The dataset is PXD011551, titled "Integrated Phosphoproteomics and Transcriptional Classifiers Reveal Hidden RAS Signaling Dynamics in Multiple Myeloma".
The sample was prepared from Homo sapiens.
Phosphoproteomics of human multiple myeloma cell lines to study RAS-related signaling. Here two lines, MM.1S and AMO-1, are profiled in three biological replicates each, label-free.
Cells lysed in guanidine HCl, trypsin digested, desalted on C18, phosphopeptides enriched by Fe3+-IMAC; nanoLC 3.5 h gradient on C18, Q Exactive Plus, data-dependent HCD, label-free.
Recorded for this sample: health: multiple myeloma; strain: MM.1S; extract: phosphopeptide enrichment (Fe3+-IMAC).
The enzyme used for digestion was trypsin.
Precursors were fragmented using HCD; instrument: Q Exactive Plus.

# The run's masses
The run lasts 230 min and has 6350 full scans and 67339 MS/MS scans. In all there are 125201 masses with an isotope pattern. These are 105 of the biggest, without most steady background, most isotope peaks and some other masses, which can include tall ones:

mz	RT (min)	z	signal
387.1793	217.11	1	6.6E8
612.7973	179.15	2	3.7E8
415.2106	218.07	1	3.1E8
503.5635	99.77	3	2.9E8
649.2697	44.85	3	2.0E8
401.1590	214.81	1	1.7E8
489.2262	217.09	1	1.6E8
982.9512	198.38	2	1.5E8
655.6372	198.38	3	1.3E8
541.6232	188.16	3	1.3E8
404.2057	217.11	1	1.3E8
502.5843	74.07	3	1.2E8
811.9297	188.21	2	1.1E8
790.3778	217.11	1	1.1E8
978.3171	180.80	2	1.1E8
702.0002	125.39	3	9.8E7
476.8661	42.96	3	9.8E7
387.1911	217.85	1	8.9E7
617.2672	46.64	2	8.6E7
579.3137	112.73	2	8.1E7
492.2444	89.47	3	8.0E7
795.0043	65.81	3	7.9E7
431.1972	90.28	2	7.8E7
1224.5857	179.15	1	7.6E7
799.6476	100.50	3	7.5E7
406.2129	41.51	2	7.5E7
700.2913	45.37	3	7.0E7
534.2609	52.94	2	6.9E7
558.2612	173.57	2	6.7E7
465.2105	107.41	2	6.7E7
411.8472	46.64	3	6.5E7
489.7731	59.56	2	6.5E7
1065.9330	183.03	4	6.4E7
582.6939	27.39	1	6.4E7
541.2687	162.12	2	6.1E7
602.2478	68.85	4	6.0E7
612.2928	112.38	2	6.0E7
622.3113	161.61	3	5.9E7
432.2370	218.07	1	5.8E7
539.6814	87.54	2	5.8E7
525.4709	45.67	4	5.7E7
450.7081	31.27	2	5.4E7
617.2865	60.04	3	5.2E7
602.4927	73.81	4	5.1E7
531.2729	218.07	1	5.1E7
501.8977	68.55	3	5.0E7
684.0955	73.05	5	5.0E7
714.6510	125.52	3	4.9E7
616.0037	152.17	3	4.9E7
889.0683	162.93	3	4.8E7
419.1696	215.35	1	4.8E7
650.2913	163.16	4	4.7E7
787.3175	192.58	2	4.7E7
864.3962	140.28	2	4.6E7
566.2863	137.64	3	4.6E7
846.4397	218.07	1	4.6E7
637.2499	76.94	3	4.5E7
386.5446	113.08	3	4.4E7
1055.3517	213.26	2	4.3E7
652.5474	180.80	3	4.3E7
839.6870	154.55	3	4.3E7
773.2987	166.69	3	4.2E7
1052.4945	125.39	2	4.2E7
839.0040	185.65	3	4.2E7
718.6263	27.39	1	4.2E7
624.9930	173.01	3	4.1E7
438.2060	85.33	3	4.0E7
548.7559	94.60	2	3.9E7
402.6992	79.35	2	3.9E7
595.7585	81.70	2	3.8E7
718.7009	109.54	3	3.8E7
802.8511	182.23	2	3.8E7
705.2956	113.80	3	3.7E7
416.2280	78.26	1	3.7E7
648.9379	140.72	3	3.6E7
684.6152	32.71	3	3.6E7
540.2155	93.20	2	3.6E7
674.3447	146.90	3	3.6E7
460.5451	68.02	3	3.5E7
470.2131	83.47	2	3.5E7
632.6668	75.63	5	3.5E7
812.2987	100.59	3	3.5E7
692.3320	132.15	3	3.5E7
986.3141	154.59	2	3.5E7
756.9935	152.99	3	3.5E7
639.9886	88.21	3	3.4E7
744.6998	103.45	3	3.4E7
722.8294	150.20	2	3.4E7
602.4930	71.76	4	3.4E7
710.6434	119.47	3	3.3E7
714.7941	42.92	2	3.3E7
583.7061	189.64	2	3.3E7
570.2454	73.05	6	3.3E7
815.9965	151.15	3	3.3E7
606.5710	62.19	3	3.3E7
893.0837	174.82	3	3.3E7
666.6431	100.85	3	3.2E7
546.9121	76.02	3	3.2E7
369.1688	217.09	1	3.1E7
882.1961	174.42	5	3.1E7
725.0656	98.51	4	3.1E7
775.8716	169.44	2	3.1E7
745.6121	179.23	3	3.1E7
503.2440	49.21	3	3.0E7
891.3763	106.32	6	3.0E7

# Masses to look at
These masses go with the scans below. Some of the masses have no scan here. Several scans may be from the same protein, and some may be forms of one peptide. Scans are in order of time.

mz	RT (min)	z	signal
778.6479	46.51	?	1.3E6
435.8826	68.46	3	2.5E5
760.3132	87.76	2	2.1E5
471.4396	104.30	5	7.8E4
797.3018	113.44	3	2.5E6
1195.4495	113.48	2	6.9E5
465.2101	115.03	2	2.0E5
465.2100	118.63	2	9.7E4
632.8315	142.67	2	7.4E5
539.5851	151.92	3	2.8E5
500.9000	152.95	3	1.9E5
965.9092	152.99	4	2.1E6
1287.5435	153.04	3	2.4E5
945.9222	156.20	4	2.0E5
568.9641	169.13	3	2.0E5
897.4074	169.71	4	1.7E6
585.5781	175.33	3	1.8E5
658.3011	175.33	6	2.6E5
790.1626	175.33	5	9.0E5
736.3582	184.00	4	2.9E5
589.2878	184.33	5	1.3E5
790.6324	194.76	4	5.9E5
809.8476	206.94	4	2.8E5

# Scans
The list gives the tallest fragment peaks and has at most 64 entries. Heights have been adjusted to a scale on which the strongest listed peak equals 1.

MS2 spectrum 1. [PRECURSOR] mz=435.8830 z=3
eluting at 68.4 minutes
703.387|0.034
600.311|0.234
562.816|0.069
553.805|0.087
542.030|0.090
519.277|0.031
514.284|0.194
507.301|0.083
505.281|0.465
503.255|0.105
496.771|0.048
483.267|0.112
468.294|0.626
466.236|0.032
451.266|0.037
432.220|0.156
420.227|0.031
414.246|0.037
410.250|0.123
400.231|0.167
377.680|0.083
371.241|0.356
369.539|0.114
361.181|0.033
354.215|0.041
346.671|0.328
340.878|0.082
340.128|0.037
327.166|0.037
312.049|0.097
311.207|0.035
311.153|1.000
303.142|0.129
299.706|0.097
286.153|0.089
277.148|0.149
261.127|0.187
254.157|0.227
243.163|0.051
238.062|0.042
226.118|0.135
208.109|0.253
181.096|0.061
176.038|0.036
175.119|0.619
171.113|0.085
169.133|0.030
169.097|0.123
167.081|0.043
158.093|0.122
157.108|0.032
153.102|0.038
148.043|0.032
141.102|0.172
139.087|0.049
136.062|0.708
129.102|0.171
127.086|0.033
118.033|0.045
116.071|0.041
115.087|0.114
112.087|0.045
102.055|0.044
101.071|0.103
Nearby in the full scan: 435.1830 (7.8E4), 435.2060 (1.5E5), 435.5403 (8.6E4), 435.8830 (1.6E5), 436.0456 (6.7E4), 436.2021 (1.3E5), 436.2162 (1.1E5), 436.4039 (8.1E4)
Fragment annotation: 175.119: y1+ +R, 361.181: y3+ +GE, 181.096: y3++, 432.220: y4+ +A, 503.255: y5+ +A, 600.311: y6+ +P, 157.108: y1-H2O+, 158.093: y1-NH3+, 286.153: y2-H2O+, 420.227: y8-H3PO4++, 505.281: y10-H3PO4++, 553.805: y11-H3PO4++, 507.301: b5-H2O+, 254.157: b5-H2O++, 171.113: a2+, 102.055: imm E, 112.087: imm R-NH3
Best hit: TPGLRT(+79.97)PAAGER (80%) / T(+79.97)PGLRTPAAGER (20%)
Source protein: Borealin (CDCA8, Q53HL2)

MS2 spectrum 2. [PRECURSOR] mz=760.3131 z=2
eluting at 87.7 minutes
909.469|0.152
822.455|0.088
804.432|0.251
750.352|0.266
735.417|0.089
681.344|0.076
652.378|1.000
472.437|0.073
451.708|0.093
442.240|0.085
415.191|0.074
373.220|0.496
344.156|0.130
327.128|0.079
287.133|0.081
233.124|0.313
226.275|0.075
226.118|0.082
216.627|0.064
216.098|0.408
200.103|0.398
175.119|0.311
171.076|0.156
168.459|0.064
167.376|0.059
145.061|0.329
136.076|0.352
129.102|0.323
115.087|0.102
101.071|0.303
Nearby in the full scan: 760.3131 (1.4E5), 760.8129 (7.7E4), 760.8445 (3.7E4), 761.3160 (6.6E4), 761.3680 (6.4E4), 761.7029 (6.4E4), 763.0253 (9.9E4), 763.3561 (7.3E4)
Fragment annotation: 175.119: y1+ +R, 373.220: y3+ +PT, 750.352: y6+ +PLS(+79.97), 145.061: b2+ +SG, 216.098: b3+ +A, 344.156: b4+ +Q, 415.191: b5+ +A, 442.240: y4-H3PO4+, 652.378: y6-H3PO4+, 327.128: b4-NH3+, 200.103: int(AQ), 101.071: imm Q
Best hit: SGAQAS(+79.97)STPLS(+79.97)PTR (80%) / SGAQASS(+79.97)TPLS(+79.97)PTR (10%) / SGAQASST(+79.97)PLS(+79.97)PTR (10%)
Source protein: Prelamin-A/C (LMNA, P02545)

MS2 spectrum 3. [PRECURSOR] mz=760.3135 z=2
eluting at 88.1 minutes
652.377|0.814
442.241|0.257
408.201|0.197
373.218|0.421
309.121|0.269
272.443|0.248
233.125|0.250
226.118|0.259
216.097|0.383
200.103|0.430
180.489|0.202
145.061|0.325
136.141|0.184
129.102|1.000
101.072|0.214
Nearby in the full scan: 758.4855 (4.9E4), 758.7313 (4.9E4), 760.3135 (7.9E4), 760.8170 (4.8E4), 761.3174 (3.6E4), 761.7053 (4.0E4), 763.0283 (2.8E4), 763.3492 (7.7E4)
Fragment annotation: 373.218: y3+ +PTR, 145.061: b2+ +SG, 216.097: b3+ +A, 442.241: y4-H3PO4+, 652.377: y6-H3PO4+, 200.103: int(AQ), 101.072: imm Q
Best hit: SGAQAS(+79.97)STPLS(+79.97)PTR (65%) / SGAQASS(+79.97)TPLS(+79.97)PTR (15%) / SGAQASST(+79.97)PLS(+79.97)PTR (10%)
Source protein: Prelamin-A/C (LMNA, P02545)

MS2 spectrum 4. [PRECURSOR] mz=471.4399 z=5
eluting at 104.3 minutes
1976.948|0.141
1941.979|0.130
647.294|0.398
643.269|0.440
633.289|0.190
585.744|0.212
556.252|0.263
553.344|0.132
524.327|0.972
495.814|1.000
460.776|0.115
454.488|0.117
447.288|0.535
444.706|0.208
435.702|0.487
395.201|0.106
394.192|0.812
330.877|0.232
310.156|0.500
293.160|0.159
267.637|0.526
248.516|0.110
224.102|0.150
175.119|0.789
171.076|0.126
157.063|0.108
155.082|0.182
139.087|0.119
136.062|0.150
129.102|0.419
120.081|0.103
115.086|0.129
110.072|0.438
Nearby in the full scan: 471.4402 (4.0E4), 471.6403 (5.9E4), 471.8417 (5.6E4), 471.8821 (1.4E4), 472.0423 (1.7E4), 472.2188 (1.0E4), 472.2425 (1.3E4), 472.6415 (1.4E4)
Fragment annotation: 175.119: y1+ +R, 553.344: y5+, 447.288: y8++ +ALR, 495.814: y9++ +P, 330.877: y9+++, 524.327: y10++ +G, 647.294: b5+, 633.289: b18+++, 435.702: b8-H3PO4++, 556.252: b11-H3PO4++, 155.082: int(PG), 110.072: imm H
Best hit: HRDTHPGS(+79.97)PGSPGPALRPLPAR (50%) / HRDTHPGSPGS(+79.97)PGPALRPLPAR (40%)
Source protein: Zinc finger protein 444 (ZNF444, Q8N0Y2)

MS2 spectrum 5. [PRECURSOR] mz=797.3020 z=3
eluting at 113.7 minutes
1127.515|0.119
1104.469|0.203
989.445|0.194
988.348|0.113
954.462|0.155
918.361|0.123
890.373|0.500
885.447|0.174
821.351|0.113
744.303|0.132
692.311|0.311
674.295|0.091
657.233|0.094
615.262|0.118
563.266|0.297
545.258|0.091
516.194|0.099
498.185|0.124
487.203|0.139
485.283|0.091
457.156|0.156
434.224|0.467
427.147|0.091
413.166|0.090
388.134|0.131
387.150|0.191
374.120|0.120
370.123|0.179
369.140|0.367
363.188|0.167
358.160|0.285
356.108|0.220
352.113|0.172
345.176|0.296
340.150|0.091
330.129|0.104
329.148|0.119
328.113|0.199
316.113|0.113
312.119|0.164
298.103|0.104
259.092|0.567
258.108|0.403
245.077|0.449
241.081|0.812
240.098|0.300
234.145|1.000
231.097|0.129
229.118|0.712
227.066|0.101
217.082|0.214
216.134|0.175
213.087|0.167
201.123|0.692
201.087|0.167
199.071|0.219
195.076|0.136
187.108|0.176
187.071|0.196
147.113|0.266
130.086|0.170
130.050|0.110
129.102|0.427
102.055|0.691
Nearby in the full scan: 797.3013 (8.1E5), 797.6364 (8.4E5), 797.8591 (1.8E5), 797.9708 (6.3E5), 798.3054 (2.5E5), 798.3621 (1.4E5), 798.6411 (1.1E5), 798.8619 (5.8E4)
Fragment annotation: 147.113: y1+ +K, 234.145: y2+ +S, 363.188: y3+ +E, 434.224: y4+ +A, 563.266: y5+ +E, 692.311: y6+ +E, 821.351: y7+ +E, 988.348: y8+ +S(+79.97), 229.118: b2+ +VE, 358.160: b3+ +E, 487.203: b4+ +E, 615.262: b5+ +Q, 744.303: b6+ +E, 129.102: y1-H2O+, 130.086: y1-NH3+, 216.134: y2-H2O+, 345.176: y3-H2O+, 545.258: y5-H2O+, 674.295: y6-H2O+, 890.373: y8-H3PO4+, 989.445: y9-H3PO4+, 1104.469: y10-H3PO4+, 340.150: b3-H2O+, 201.123: a2+, 187.071: int(AD), 199.071: int(ES-H2O), 201.087: int(EA), 217.082: int(ES), 227.066: int(DE-H2O), 231.097: int(EE-CO), 240.098: int(EQ-H2O), 241.081: int(EE-H2O), 245.077: int(DE), 258.108: int(EQ), 259.092: int(EE), 298.103: int(EAD-H2O), 312.119: int(EEA-H2O), 316.113: int(EAD), 329.148: int(QEA), 330.129: int(EEA), 356.108: int(DEE-H2O), 369.140: int(EEQ-H2O), 370.123: int(EEE-H2O), 374.120: int(DEE), 387.150: int(EEQ), 388.134: int(EEE), 516.194: int(EEEQ), 102.055: imm E
Best hit: VEEEQEADEEDVS(+79.97)EEEAESK (99%)
Source protein: Thioredoxin-related transmembrane protein 1 (TMX1, Q9H3N1)

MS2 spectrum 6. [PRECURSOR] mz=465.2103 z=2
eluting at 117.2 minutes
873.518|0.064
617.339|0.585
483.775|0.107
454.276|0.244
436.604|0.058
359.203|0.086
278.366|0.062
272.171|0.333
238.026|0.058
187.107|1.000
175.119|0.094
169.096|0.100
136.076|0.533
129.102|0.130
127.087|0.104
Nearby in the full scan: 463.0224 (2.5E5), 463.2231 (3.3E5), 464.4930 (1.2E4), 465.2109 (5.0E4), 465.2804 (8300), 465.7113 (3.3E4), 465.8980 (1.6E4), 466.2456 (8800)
Fragment annotation: 175.119: y1+ +R, 272.171: y2+ +P, 169.096: b2-H3PO4+, 136.076: imm Y
Best hit: VS(+79.97)YEVPR (65%) / VSY(+79.97)EVPR (25%)
Source protein: Protein-arginine deiminase type-3 (PADI3, Q9ULW8)

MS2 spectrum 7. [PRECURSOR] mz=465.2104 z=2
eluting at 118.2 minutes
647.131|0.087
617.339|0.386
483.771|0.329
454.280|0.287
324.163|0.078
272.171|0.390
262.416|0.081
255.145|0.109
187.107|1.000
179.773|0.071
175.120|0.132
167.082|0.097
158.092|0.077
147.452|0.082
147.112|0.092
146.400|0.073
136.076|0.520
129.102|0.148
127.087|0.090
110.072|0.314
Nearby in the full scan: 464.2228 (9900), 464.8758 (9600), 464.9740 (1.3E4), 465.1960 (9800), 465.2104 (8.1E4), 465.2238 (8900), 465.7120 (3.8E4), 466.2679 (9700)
Fragment annotation: 175.120: y1+ +R, 272.171: y2+ +P, 158.092: y1-NH3+, 255.145: y2-NH3+, 136.076: imm Y
Best hit: VS(+79.97)YEVPR (65%) / VSY(+79.97)EVPR (25%)
Source protein: Protein-arginine deiminase type-3 (PADI3, Q9ULW8)

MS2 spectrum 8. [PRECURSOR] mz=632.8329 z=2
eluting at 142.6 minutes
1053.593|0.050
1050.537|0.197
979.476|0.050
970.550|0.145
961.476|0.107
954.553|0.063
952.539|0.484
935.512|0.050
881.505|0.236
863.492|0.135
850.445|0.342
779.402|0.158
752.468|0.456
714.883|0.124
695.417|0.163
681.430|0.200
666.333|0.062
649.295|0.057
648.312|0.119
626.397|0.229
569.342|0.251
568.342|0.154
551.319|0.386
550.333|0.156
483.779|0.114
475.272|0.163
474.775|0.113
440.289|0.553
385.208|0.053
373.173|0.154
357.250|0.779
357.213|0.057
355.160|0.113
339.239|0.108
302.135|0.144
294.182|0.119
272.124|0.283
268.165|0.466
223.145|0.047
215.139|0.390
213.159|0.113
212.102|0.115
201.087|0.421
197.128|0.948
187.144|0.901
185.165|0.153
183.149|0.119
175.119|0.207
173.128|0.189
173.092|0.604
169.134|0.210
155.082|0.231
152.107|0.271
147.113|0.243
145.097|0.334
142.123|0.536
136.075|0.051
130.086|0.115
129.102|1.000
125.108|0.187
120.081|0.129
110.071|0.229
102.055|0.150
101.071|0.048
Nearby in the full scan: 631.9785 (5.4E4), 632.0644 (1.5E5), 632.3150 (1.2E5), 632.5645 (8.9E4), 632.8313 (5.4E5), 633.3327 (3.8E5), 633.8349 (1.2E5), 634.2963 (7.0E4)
Fragment annotation: 147.113: y1+ +K, 357.250: y3+ +PL, 666.333: y5+ +QT(+79.97), 779.402: y6+ +I, 850.445: y7+ +A, 979.476: y8+ +E, 1050.537: y9+ +A, 215.139: b2+ +LT, 129.102: y1-H2O+, 130.086: y1-NH3+, 339.239: y3-H2O+, 440.289: y4-H3PO4+, 568.342: y5-H3PO4+, 648.312: y5-H2O+, 649.295: y5-NH3+, 681.430: y6-H3PO4+, 752.468: y7-H3PO4+, 881.505: y8-H3PO4+, 961.476: y8-H2O+, 952.539: y9-H3PO4+, 1053.593: y10-H3PO4+, 197.128: b2-H2O+, 268.165: b3-H2O+, 187.144: a2+, 145.097: int(TA-CO), 155.082: int(TA-H2O), 173.092: int(TA), 201.087: int(AE), 272.124: int(AEA), 302.135: int(TAE), 373.173: int(TAEA), 385.208: int(AEAI), 101.071: imm Q, 102.055: imm E
Best hit: LTAEAIQT(+79.97)PLK (99%)
Source protein: Borealin (CDCA8, Q53HL2)

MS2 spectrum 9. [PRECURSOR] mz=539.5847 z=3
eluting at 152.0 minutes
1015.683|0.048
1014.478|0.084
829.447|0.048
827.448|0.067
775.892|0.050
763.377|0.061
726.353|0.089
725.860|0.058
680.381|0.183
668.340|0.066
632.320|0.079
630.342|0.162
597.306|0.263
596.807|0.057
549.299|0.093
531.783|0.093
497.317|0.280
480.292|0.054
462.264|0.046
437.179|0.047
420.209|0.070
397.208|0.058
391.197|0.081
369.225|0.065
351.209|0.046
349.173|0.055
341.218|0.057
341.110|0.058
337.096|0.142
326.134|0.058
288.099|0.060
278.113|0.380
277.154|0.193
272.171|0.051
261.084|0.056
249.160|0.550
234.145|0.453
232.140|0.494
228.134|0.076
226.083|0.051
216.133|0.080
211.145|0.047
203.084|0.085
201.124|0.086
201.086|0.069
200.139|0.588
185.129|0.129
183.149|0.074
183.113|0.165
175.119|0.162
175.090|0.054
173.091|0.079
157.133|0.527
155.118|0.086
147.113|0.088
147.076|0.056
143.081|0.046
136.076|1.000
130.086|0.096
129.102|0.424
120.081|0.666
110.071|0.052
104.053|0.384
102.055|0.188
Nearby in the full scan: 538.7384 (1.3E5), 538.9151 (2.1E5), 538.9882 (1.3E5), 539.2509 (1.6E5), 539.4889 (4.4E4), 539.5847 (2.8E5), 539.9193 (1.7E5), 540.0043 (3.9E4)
Fragment annotation: 147.113: y1+ +K, 234.145: y2+ +S, 349.173: y3+ +D, 175.090: y3++, 420.209: y4+ +A, 630.342: y6+ +PL, 277.154: b2+ +IY, 391.197: b3+ +N, 129.102: y1-H2O+, 130.086: y1-NH3+, 216.133: y2-H2O+, 1014.478: y11-H3PO4+, 249.160: a2+, 397.208: int(PLAD), 136.076: imm Y
Best hit: IYNISGNGS(+79.97)PLADSK at M+1 (80%) / IYNIS(+79.97)GNGSPLADSK at M+1 (10%)
Source protein: Borealin (CDCA8, Q53HL2)

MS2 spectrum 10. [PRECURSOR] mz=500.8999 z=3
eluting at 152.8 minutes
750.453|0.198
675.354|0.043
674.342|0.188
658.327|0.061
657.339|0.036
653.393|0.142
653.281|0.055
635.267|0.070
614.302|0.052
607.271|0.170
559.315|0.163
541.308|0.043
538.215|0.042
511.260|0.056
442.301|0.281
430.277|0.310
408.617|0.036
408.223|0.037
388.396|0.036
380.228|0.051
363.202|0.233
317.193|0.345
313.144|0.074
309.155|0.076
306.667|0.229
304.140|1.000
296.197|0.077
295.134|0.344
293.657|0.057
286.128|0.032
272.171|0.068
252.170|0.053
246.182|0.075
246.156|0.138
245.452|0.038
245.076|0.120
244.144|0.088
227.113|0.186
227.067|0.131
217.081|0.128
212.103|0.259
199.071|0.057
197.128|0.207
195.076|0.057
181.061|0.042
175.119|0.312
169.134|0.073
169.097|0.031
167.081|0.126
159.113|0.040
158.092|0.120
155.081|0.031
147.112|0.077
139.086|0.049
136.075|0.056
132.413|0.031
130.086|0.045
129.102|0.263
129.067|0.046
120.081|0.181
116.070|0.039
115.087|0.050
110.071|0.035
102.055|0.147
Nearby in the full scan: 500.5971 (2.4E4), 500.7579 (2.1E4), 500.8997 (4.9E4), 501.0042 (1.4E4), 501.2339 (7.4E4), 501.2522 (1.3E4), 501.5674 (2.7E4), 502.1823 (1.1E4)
Fragment annotation: 175.119: y1+ +R, 246.156: y2+ +A, 317.193: y3+ +A, 430.277: y4+ +L, 559.315: y5+ +E, 674.342: y6+ +D, 244.144: b2+ +SR, 158.092: y1-NH3+, 541.308: y5-H2O+, 227.113: b2-NH3+, 511.260: b5-H3PO4+, 658.327: b6-H3PO4+, 102.055: imm E, 120.081: imm F
Best hit: SRPTS(+79.97)FADELAAR (65%) / SRPT(+79.97)SFADELAAR (30%)
Source protein: WASH complex subunit 2A (WASHC2A, Q641Q2) (or a close relative)

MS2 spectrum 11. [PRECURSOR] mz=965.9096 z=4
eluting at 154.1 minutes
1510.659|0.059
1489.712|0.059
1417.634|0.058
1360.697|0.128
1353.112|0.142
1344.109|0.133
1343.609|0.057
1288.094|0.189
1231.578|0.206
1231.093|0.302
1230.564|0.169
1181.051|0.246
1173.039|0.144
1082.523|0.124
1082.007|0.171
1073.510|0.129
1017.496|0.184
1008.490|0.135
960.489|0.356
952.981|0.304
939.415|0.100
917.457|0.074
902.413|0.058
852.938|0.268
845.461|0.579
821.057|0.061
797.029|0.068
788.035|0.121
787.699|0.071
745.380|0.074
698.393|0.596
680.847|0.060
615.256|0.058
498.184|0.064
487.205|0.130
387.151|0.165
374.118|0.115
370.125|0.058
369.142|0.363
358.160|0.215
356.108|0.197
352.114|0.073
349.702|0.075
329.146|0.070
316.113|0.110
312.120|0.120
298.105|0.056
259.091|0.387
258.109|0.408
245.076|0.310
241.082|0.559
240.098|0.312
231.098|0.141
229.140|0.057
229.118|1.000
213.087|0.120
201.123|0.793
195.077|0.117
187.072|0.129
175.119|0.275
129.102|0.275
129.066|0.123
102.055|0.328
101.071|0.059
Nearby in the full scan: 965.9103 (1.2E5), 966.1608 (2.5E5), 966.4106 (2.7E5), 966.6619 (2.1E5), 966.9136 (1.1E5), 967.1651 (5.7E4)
Compared with scan 5, the neutral mass is about 1470.73 Da heavier. Recurring here: that scan's b2+, b3+, b4+ and b5+.
Fragment annotation: 175.119: y1+ +R, 698.393: y6+, 349.702: y6++, 845.461: y7+ +F, 960.489: y8+ +D, 1360.697: y12+, 680.847: y12++, 745.380: y13++ +E, 852.938: y15++ +SK, 917.457: y16++ +E, 952.981: y17++ +A, 1017.496: y18++ +E, 1082.007: y19++ +E, 229.118: b2+ +VE, 358.160: b3+ +E, 487.205: b4+ +E, 615.256: b5+ +Q, 1008.490: y18-H2O++, 1073.510: y19-NH3++, 1181.051: y21-H3PO4++, 1288.094: y23-H3PO4++, 201.123: a2+, 187.072: int(AD), 231.098: int(EE-CO), 240.098: int(EQ-H2O), 241.082: int(EE-H2O), 245.076: int(DE), 258.109: int(EQ), 259.091: int(EE), 298.105: int(EAD-H2O), 316.113: int(EAD), 329.146: int(QEA), 356.108: int(DEE-H2O), 369.142: int(EEQ-H2O), 374.118: int(DEE), 387.151: int(EEQ), 101.071: imm Q, 102.055: imm E
Best hit: VEEEQEADEEDVS(+79.97)EEEAESKEGTNKDFPQNAIR (99%)
Source protein: Thioredoxin-related transmembrane protein 1 (TMX1, Q9H3N1)

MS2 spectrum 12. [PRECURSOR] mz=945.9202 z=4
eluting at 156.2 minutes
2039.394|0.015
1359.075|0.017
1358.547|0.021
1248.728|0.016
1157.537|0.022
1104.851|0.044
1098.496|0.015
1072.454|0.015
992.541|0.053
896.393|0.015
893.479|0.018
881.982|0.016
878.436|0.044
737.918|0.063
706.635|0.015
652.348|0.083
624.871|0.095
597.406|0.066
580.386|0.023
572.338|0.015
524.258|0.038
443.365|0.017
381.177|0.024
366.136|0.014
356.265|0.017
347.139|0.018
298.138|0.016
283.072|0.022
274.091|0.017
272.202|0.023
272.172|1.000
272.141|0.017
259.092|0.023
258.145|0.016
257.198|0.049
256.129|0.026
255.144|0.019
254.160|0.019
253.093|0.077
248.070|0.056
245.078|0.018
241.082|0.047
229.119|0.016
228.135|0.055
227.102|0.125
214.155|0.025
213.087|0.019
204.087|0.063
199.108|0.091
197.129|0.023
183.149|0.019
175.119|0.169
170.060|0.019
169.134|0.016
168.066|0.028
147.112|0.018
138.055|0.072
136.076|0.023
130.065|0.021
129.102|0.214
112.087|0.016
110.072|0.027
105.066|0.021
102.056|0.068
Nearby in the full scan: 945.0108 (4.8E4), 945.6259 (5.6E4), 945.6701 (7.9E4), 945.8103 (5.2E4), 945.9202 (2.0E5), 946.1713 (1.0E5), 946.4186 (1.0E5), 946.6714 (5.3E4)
Fragment annotation: 175.119: y1+ +R, 272.172: y2+ +P, 524.258: y4+ +HD, 256.129: y6+++ +EI, 257.198: b2+ +KK, 129.102: b2++, 356.265: b3+ +V, 597.406: b5+ +QI, 1248.728: b11+, 624.871: b11++, 737.918: b13++ +PE, 254.160: y2-H2O+, 255.144: y2-NH3+, 580.386: b5-NH3+, 169.134: int(PV-CO), 197.129: int(PV), 199.108: int(PE-CO), 213.087: int(PD), 227.102: int(PE), 228.135: int(VQ), 241.082: int(EE-H2O), 245.078: int(ED), 253.093: int(HD), 259.092: int(EE), 102.056: imm E, 110.072: imm H, 112.087: imm R-NH3, 136.076: imm Y
Best hit: KKVQIPVSRPDPEPVS(+79.97)DNEEDS(+79.97)YDEEIHDPR at M+1 (40%) / KKVQIPVSRPDPEPVS(+79.97)DNEEDSY(+79.97)DEEIHDPR at M+1 (25%) / KKVQIPVSRPDPEPVSDNEEDS(+79.97)Y(+79.97)DEEIHDPR at M+1 (20%)
Source protein: Tight junction protein 1 (TJP1, Q07157)

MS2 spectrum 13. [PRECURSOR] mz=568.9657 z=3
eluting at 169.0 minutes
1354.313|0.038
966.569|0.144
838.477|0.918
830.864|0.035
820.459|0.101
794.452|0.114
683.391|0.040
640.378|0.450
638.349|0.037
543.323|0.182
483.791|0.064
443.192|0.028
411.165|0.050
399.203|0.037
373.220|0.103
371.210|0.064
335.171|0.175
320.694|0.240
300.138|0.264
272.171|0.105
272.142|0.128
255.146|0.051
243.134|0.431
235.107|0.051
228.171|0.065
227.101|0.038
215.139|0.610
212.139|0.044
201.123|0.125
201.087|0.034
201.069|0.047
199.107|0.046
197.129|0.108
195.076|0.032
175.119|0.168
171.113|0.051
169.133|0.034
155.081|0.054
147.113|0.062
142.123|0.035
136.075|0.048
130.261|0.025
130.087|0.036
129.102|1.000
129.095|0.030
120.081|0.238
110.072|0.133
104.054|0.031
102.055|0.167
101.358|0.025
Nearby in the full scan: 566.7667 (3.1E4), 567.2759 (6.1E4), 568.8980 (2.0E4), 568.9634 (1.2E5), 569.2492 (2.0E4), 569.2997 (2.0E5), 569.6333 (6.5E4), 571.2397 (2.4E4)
Fragment annotation: 175.119: y1+ +R, 272.171: y2+ +P, 373.220: y3+ +T, 543.323: y5+ +GL, 640.378: y6+ +P, 320.694: y6++, 838.477: y8+ +PT, 966.569: y9+ +K, 483.791: y9++, 243.134: b2+ +LE, 255.146: y2-NH3+, 215.139: a2+, 155.081: int(PG), 171.113: int(GL), 199.107: int(PT), 228.171: int(VK), 102.055: imm E, 104.054: imm M
Best hit: LEVS(+79.97)MVKPTPGLTPR (99%)
Source protein: Borealin (CDCA8, Q53HL2)

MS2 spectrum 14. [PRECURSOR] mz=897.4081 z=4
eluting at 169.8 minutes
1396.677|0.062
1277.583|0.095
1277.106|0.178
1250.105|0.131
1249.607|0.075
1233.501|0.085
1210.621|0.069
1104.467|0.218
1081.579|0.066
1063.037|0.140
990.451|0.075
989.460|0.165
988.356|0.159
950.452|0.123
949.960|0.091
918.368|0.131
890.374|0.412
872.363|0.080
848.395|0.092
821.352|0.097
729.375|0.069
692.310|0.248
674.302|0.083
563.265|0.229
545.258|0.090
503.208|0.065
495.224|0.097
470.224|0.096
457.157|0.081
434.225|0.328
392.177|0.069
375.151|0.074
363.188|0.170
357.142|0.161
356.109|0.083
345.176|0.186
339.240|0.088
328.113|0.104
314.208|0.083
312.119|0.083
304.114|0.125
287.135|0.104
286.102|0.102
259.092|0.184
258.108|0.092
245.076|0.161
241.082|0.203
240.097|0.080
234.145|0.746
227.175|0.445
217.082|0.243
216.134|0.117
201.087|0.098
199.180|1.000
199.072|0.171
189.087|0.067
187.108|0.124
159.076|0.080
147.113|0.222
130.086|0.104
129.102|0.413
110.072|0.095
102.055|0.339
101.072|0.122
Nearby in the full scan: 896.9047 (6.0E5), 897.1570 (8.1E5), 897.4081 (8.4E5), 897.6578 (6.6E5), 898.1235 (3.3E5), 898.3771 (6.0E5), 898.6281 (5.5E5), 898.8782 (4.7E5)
Fragment annotation: 147.113: y1+ +K, 234.145: y2+ +S, 363.188: y3+ +E, 434.225: y4+ +A, 563.265: y5+ +E, 692.310: y6+ +E, 821.352: y7+ +E, 988.356: y8+ +S(+79.97), 227.175: b2+ +LL, 314.208: b3+ +S, 729.375: b7+, 1063.037: b19++, 129.102: y1-H2O+, 130.086: y1-NH3+, 216.134: y2-H2O+, 345.176: y3-H2O+, 545.258: y5-H2O+, 674.302: y6-H2O+, 890.374: y8-H3PO4+, 495.224: y9-H3PO4++, 1104.467: y10-H3PO4+, 1233.501: y11-H3PO4+, 199.180: a2+, 159.076: int(SA), 189.087: int(SE-CO), 199.072: int(SE-H2O), 201.087: int(EA), 217.082: int(SE), 240.097: int(EQ-H2O), 241.082: int(EE-H2O), 245.076: int(DE), 258.108: int(EQ), 259.092: int(EE), 286.102: int(SES-H2O), 287.135: int(SAQ), 304.114: int(SES), 339.240: int(PLK), 375.151: int(SESA), 101.072: imm Q, 102.055: imm E
Best hit: LLSESAQPLKKVEEEQEADEEDVS(+79.97)EEEAESK at M+2 (99%)
Source protein: Thioredoxin-related transmembrane protein 1 (TMX1, Q9H3N1)

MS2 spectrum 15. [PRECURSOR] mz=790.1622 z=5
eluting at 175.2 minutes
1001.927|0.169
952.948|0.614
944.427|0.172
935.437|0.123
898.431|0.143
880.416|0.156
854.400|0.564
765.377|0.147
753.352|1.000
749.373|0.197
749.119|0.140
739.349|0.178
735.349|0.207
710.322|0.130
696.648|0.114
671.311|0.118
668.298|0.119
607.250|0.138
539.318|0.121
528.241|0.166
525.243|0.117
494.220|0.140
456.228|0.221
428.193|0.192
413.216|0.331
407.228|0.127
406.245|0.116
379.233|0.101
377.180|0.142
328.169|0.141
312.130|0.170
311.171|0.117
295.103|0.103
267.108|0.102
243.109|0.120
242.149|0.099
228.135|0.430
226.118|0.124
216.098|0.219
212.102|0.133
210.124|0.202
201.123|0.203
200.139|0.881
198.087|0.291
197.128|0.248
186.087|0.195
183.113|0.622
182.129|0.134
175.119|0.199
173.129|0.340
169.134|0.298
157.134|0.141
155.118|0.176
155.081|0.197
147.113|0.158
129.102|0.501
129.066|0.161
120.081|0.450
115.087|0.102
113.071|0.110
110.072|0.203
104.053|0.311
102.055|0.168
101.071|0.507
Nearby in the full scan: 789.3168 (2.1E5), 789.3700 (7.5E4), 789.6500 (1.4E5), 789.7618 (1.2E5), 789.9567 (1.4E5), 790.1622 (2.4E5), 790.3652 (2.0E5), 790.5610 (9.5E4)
Fragment annotation: 147.113: y1+ +K, 413.216: y3+ +HE, 528.241: y4+ +D, 753.352: y6+ +PQ, 377.180: y6++, 854.400: y7+ +T, 739.349: y13++, 1001.927: y18++, 668.298: y18+++, 228.135: b2+ +QV, 129.102: y1-H2O+, 735.349: y6-H2O+, 952.948: y18-H3PO4++, 210.124: b2-H2O+, 406.245: b4-H2O+, 407.228: b4-NH3+, 101.071: a1+, 200.139: a2+, 129.066: int(GA), 155.081: int(PG), 169.134: int(VP-CO), 173.129: int(SI-CO), 183.113: int(SI-H2O), 186.087: int(QG), 197.128: int(VP), 198.087: int(SQ-H2O), 201.123: int(SI), 212.102: int(PGG), 216.098: int(SQ), 226.118: int(QP), 242.149: int(IQ), 243.109: int(QN), 267.108: int(HE), 328.169: int(PVM), 456.228: int(PVMQ), 525.243: int(PGQNQ), 607.250: int(PQDHE), 102.055: imm E, 104.053: imm M, 110.072: imm H, 120.081: imm F
Best hit: QVPVMQGTGMQGASIQGGSQPGGFS(+79.97)PGQNQVTPQDHEK at M+2 (55%)
Source protein: Cleavage stimulation factor subunit 2 (CSTF2, P33240), if the peptide is right

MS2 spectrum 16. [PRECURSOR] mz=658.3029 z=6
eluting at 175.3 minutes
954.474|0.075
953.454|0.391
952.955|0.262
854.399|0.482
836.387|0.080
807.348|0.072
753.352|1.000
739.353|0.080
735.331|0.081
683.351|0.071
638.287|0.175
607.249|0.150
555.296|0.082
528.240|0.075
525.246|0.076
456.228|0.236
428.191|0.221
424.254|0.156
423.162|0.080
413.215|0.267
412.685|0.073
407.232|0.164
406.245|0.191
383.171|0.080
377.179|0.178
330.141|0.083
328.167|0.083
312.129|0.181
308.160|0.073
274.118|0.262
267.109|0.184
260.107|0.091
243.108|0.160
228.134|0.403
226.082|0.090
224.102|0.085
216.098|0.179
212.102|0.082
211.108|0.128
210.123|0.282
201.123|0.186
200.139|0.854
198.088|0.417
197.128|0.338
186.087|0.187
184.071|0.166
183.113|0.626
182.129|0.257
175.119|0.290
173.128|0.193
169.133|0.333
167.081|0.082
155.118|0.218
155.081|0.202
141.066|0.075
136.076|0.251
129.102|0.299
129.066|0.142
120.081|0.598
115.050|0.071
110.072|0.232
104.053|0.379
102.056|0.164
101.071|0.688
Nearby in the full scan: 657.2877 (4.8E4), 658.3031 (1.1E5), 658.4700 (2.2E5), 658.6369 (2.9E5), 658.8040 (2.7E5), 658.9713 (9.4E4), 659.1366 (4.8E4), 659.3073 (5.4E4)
Fragment annotation: 413.215: y3+ +HEK, 528.240: y4+ +D, 753.352: y6+ +PQ, 377.179: y6++, 854.399: y7+ +T, 739.353: y13++, 228.134: b2+ +QV, 424.254: b4+ +PV, 555.296: b5+ +M, 683.351: b6+ +Q, 129.102: y1-H2O+, 638.287: y5-H2O+, 836.387: y7-H2O+, 952.955: y18-H3PO4++, 210.123: b2-H2O+, 211.108: b2-NH3+, 308.160: b3-NH3+, 406.245: b4-H2O+, 407.232: b4-NH3+, 101.071: a1+, 200.139: a2+, 115.050: int(GG), 129.066: int(GA), 155.081: int(PG), 169.133: int(VP-CO), 173.128: int(SI-CO), 183.113: int(SI-H2O), 186.087: int(QG), 197.128: int(VP), 198.088: int(SQ-H2O), 201.123: int(SI), 212.102: int(PGG), 216.098: int(SQ), 243.108: int(QN), 260.107: int(MQ), 267.109: int(HE), 328.167: int(PVM), 330.141: int(QGGS), 428.191: int(GQNQ), 456.228: int(PVMQ), 607.249: int(PQDHE), 102.056: imm E, 104.053: imm M, 110.072: imm H, 120.081: imm F, 953.454: y18-H3PO4++ 13C
Best hit: QVPVMQGTGMQGASIQGGSQPGGFS(+79.97)PGQNQVTPQDHEK (70%) / QVPVMQGTGMQGASIQGGS(+79.97)QPGGFSPGQNQVTPQDHEK (10%) / QVPVMQGTGMQGAS(+79.97)IQGGSQPGGFSPGQNQVTPQDHEK (5%) / QVPVMQGT(+79.97)GMQGASIQGGSQPGGFSPGQNQVTPQDHEK (5%)
Source protein: Cleavage stimulation factor subunit 2 (CSTF2, P33240)

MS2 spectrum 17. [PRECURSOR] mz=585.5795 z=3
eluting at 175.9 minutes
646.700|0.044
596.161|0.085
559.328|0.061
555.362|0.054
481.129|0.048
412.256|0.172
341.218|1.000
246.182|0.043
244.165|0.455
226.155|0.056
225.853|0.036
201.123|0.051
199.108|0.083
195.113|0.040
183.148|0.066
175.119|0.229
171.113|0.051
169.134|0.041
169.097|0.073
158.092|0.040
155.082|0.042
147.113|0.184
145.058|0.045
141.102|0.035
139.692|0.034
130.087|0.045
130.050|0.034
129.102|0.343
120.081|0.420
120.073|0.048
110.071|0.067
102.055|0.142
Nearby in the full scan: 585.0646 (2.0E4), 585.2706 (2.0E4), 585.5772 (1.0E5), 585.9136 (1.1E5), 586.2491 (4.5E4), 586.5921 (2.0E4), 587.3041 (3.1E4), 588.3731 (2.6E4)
Fragment annotation: 147.113: y1+ +K, 244.165: y2+ +P, 341.218: y3+ +P, 171.113: y3++, 412.256: y4+ +A, 559.328: y5+ +F, 199.108: b2+ +TP, 481.129: b4+ +S(+79.97)D, 596.161: b5+ +D, 129.102: y1-H2O+, 130.087: y1-NH3+, 226.155: y2-H2O+, 141.102: int(AP-CO), 169.097: int(AP), 195.113: int(PP), 102.055: imm E, 120.081: imm F
Best hit: TPS(+79.97)DDEEDNLFAPPK (90%) / T(+79.97)PSDDEEDNLFAPPK (5%)
Source protein: WASH complex subunit 2A (WASHC2A, Q641Q2) (or a close relative)

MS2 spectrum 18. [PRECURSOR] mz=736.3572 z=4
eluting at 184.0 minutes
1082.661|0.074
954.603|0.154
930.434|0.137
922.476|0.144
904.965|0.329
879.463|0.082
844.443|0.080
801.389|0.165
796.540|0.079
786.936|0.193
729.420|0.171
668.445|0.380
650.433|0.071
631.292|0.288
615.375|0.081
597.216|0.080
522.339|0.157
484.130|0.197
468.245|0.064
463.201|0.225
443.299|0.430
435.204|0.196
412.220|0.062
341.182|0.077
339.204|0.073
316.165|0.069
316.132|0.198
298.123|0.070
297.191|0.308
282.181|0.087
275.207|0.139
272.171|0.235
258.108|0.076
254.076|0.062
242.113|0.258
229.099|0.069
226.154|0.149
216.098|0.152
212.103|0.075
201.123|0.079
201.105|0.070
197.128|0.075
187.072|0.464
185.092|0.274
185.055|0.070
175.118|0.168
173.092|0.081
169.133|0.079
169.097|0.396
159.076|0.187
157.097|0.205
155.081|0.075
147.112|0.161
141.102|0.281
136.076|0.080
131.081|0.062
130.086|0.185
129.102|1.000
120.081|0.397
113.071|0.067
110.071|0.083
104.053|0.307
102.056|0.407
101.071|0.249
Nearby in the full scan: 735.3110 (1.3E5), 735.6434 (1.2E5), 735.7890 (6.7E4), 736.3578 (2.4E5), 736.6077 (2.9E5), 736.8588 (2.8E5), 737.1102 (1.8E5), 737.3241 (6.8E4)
Fragment annotation: 147.112: y1+ +K, 275.207: y2+ +K, 443.299: y4+ +PA, 668.445: y6+ +PK, 796.540: y7+ +K, 954.603: y9+ +SA, 1082.661: y10+ +Q, 615.375: y11++ +F, 729.420: y13++ +DL, 786.936: y14++ +D, 844.443: y15++ +D, 185.092: b2+ +SP, 316.132: b3+ +M, 463.201: b4+ +F, 631.292: b6+ +PA, 801.389: b8+ +LG, 930.434: b9+ +E, 129.102: y1-H2O+, 130.086: y1-NH3+, 879.463: y16-NH3++, 922.476: y17-H3PO4++, 298.123: b3-H2O+, 157.097: a2+, 435.204: a4+, 131.081: int(SA-CO), 141.102: int(PA-CO), 159.076: int(SA), 169.097: int(PA), 187.072: int(GE), 201.105: int(PM-CO), 216.098: int(QS), 226.154: int(KP), 229.099: int(PM), 258.108: int(GEA), 282.181: int(PAL), 297.191: int(AKP), 316.165: int(FPA), 339.204: int(PALG), 468.245: int(PALGE), 522.339: int(PKPAK), 101.071: imm Q, 102.056: imm E, 104.053: imm M, 120.081: imm F
Best hit: SPMFPALGEAS(+79.97)SDDDLFQSAKPKPAKK (55%) / SPMFPALGEASS(+79.97)DDDLFQSAKPKPAKK (40%)
Source protein: WASH complex subunit 2A (WASHC2A, Q641Q2) (or a close relative)

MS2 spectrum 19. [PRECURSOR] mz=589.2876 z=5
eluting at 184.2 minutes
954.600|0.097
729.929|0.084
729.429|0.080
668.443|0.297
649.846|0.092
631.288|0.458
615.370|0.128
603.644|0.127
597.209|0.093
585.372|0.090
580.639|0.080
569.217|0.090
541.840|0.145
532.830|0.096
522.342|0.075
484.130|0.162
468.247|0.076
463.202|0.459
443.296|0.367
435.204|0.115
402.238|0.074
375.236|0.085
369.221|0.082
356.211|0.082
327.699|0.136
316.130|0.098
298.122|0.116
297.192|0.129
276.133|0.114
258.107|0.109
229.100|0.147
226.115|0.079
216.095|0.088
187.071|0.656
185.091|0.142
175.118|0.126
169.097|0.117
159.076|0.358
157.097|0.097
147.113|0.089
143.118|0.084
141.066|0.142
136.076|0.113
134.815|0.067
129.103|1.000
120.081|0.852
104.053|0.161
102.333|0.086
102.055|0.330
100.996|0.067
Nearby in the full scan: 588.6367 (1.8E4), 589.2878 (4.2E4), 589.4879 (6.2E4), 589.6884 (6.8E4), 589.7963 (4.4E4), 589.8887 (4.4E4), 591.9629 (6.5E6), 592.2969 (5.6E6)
Fragment annotation: 147.113: y1+ +K, 443.296: y4+ +PAK, 668.443: y6+ +PK, 954.600: y9+ +SAK, 541.840: y10++ +Q, 615.370: y11++ +F, 729.429: y13++ +DL, 185.091: b2+ +SP, 316.130: b3+ +M, 463.202: b4+ +F, 631.288: b6+ +PA, 129.103: y1-H2O+, 532.830: y10-H2O++, 298.122: b3-H2O+, 157.097: a2+, 435.204: a4+, 141.066: int(SA-H2O), 159.076: int(SA), 169.097: int(PA), 187.071: int(GE), 216.095: int(QS), 229.100: int(PM), 258.107: int(GEA), 276.133: int(FQ), 297.192: int(AKP), 102.055: imm E, 104.053: imm M, 120.081: imm F, 729.929: y13++ 13C
Best hit: SPMFPALGEAS(+79.97)SDDDLFQSAKPKPAKK (45%) / SPMFPALGEASS(+79.97)DDDLFQSAKPKPAKK (45%)
Source protein: WASH complex subunit 2A (WASHC2A, Q641Q2) (or a close relative)

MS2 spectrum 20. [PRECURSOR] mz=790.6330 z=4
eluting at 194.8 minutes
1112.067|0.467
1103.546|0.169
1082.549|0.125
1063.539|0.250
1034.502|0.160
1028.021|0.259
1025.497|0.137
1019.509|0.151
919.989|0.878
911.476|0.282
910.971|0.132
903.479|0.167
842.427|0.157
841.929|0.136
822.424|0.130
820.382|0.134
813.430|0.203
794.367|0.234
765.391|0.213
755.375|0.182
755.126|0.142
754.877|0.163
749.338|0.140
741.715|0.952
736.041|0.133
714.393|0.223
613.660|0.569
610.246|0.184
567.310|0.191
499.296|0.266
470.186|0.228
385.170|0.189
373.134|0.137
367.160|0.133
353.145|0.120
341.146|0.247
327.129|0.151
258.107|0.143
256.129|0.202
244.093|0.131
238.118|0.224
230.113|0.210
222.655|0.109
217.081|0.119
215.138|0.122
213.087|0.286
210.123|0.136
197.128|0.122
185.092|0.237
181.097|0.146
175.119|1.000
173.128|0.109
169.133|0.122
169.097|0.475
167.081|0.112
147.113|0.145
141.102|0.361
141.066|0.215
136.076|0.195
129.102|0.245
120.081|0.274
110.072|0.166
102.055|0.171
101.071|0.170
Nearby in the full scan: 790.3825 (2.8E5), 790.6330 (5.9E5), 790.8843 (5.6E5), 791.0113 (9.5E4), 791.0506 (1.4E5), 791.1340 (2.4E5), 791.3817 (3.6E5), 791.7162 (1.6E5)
Fragment annotation: 175.119: y1+ +R, 222.655: y3++ +IR, 919.989: y14++, 613.660: y14+++, 1028.021: y16++ +SE, 1063.539: y17++ +A, 1112.067: y18++ +P, 741.715: y18+++, 765.391: y19+++ +A, 910.971: y14-H2O++, 911.476: y14-NH3++, 1019.509: y16-NH3++, 1103.546: y18-NH3++, 185.092: b2-H3PO4+, 238.118: int(PAS-H2O), 256.129: int(PAS), 341.146: int(PDQ), 373.134: int(DQE), 385.170: int(PASE), 470.186: int(PDQE), 101.071: imm Q, 102.055: imm E
Best hit: TT(+79.97)PDQELAPASEPVWERPWSVEEIRR at M+1 (75%) / T(+79.97)TPDQELAPASEPVWERPWSVEEIRR at M+1 (15%)
Source protein: WASH complex subunit 2A (WASHC2A, Q641Q2)

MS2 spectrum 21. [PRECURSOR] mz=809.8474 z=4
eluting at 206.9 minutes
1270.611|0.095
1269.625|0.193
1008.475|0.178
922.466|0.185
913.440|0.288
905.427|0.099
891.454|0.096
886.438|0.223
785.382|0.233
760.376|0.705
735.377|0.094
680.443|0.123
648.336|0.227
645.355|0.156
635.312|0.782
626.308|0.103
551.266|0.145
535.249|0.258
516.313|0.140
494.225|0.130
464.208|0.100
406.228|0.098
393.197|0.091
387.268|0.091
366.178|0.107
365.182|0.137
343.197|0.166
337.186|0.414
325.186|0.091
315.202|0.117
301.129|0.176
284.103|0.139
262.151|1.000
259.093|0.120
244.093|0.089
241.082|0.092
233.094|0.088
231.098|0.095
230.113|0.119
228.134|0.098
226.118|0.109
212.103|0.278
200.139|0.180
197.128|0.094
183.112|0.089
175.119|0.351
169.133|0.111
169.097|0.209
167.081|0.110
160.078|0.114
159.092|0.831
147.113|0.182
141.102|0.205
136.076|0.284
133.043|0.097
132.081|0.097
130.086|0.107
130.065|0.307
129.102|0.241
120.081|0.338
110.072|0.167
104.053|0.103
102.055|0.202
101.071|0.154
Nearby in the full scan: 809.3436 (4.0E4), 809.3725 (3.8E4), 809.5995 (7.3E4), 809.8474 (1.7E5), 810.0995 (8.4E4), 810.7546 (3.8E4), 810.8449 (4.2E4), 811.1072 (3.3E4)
Fragment annotation: 175.119: y1+ +R, 262.151: y2+ +S, 464.208: y4+ +SD, 535.249: y5+ +A, 648.336: y6+ +L, 785.382: y7+ +H, 393.197: y7++, 886.438: y8+ +T, 551.266: y10++ +SQ, 1269.625: y12+ +PA, 635.312: y12++, 230.113: b3+ +ASA, 343.197: b4+ +L, 626.308: y12-H2O++, 212.103: b3-H2O+, 325.186: b4-H2O+, 315.202: a4+, 141.102: int(PA-CO), 169.097: int(PA), 200.139: int(NI-CO), 228.134: int(NI), 231.098: int(EE-CO), 241.082: int(EE-H2O), 244.093: int(DQ), 259.093: int(EE), 301.129: int(WN), 101.071: imm Q, 102.055: imm E, 110.072: imm H, 120.081: imm F, 159.092: imm W
Best hit: ASALLFS(+79.97)S(+79.97)DEEDQWNIPASQTHLASDSR at M+1 (85%)
Source protein: WASH complex subunit 2A (WASHC2A, Q641Q2) (or a close relative)

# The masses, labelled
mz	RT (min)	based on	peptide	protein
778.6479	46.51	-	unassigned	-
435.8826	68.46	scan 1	TPGLRT(+79.97)PAAGER (site uncertain)	CDCA8
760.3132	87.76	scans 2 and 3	SGAQAS(+79.97)STPLS(+79.97)PTR (site uncertain)	LMNA
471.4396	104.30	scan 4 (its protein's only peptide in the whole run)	HRDTHPGS(+79.97)PGSPGPALRPLPAR (site uncertain)	ZNF444 (rests on one peptide)
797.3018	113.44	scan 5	VEEEQEADEEDVS(+79.97)EEEAESK	TMX1
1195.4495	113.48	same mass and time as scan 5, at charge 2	VEEEQEADEEDVS(+79.97)EEEAESK	TMX1
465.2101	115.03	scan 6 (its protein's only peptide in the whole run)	VS(+79.97)YEVPR (site uncertain)	PADI3 (rests on one peptide)
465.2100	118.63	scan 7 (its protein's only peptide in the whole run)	VS(+79.97)YEVPR (site uncertain)	PADI3 (rests on one peptide)
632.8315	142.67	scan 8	LTAEAIQT(+79.97)PLK	CDCA8
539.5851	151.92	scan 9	IYNISGNGS(+79.97)PLADSK at M+1 (site uncertain)	CDCA8
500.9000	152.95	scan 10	SRPTS(+79.97)FADELAAR (site uncertain)	WASHC2A (or a close relative)
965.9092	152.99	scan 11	VEEEQEADEEDVS(+79.97)EEEAESKEGTNKDFPQNAIR	TMX1
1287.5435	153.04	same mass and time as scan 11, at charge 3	VEEEQEADEEDVS(+79.97)EEEAESKEGTNKDFPQNAIR	TMX1
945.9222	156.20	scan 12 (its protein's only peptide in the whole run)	KKVQIPVSRPDPEPVS(+79.97)DNEEDS(+79.97)YDEEIHDPR at M+1 (site uncertain)	TJP1 (rests on one peptide)
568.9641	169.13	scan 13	LEVS(+79.97)MVKPTPGLTPR	CDCA8
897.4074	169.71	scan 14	LLSESAQPLKKVEEEQEADEEDVS(+79.97)EEEAESK at M+2	TMX1
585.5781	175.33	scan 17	TPS(+79.97)DDEEDNLFAPPK (site uncertain)	WASHC2A (or a close relative)
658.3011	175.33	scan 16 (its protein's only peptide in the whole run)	QVPVMQGTGMQGASIQGGSQPGGFS(+79.97)PGQNQVTPQDHEK (site uncertain)	CSTF2 (rests on one peptide)
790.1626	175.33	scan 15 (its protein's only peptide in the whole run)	QVPVMQGTGMQGASIQGGSQPGGFS(+79.97)PGQNQVTPQDHEK at M+2 (uncertain)	CSTF2, if the peptide is right (rests on one peptide)
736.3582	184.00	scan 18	SPMFPALGEAS(+79.97)SDDDLFQSAKPKPAKK (site uncertain)	WASHC2A (or a close relative)
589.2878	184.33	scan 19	SPMFPALGEAS(+79.97)SDDDLFQSAKPKPAKK (site uncertain)	WASHC2A (or a close relative)
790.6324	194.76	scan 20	TT(+79.97)PDQELAPASEPVWERPWSVEEIRR at M+1 (site uncertain)	WASHC2A
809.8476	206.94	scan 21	ASALLFS(+79.97)S(+79.97)DEEDQWNIPASQTHLASDSR at M+1	WASHC2A (or a close relative)

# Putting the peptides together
- Scans 1, 8, 9 and 13: 4 peptides of Borealin (CDCA8, Q53HL2). These scans cover residues 99-109, 177-191 and 199-225 of its 280 residues.
- Scans 5, 11 and 14: 3 peptides of Thioredoxin-related transmembrane protein 1 (TMX1, Q9H3N1). These scans cover residues 224-267 of its 280 residues.
- Scans 10, 17, 18, 19, 20 and 21: 5 peptides of WASH complex subunit 2A (WASHC2A, Q641Q2). These scans cover residues 5-30, 284-296, 331-345, 613-640 and 1169-1195 of its 1341 residues. 4 of the peptides could also come from a close relative.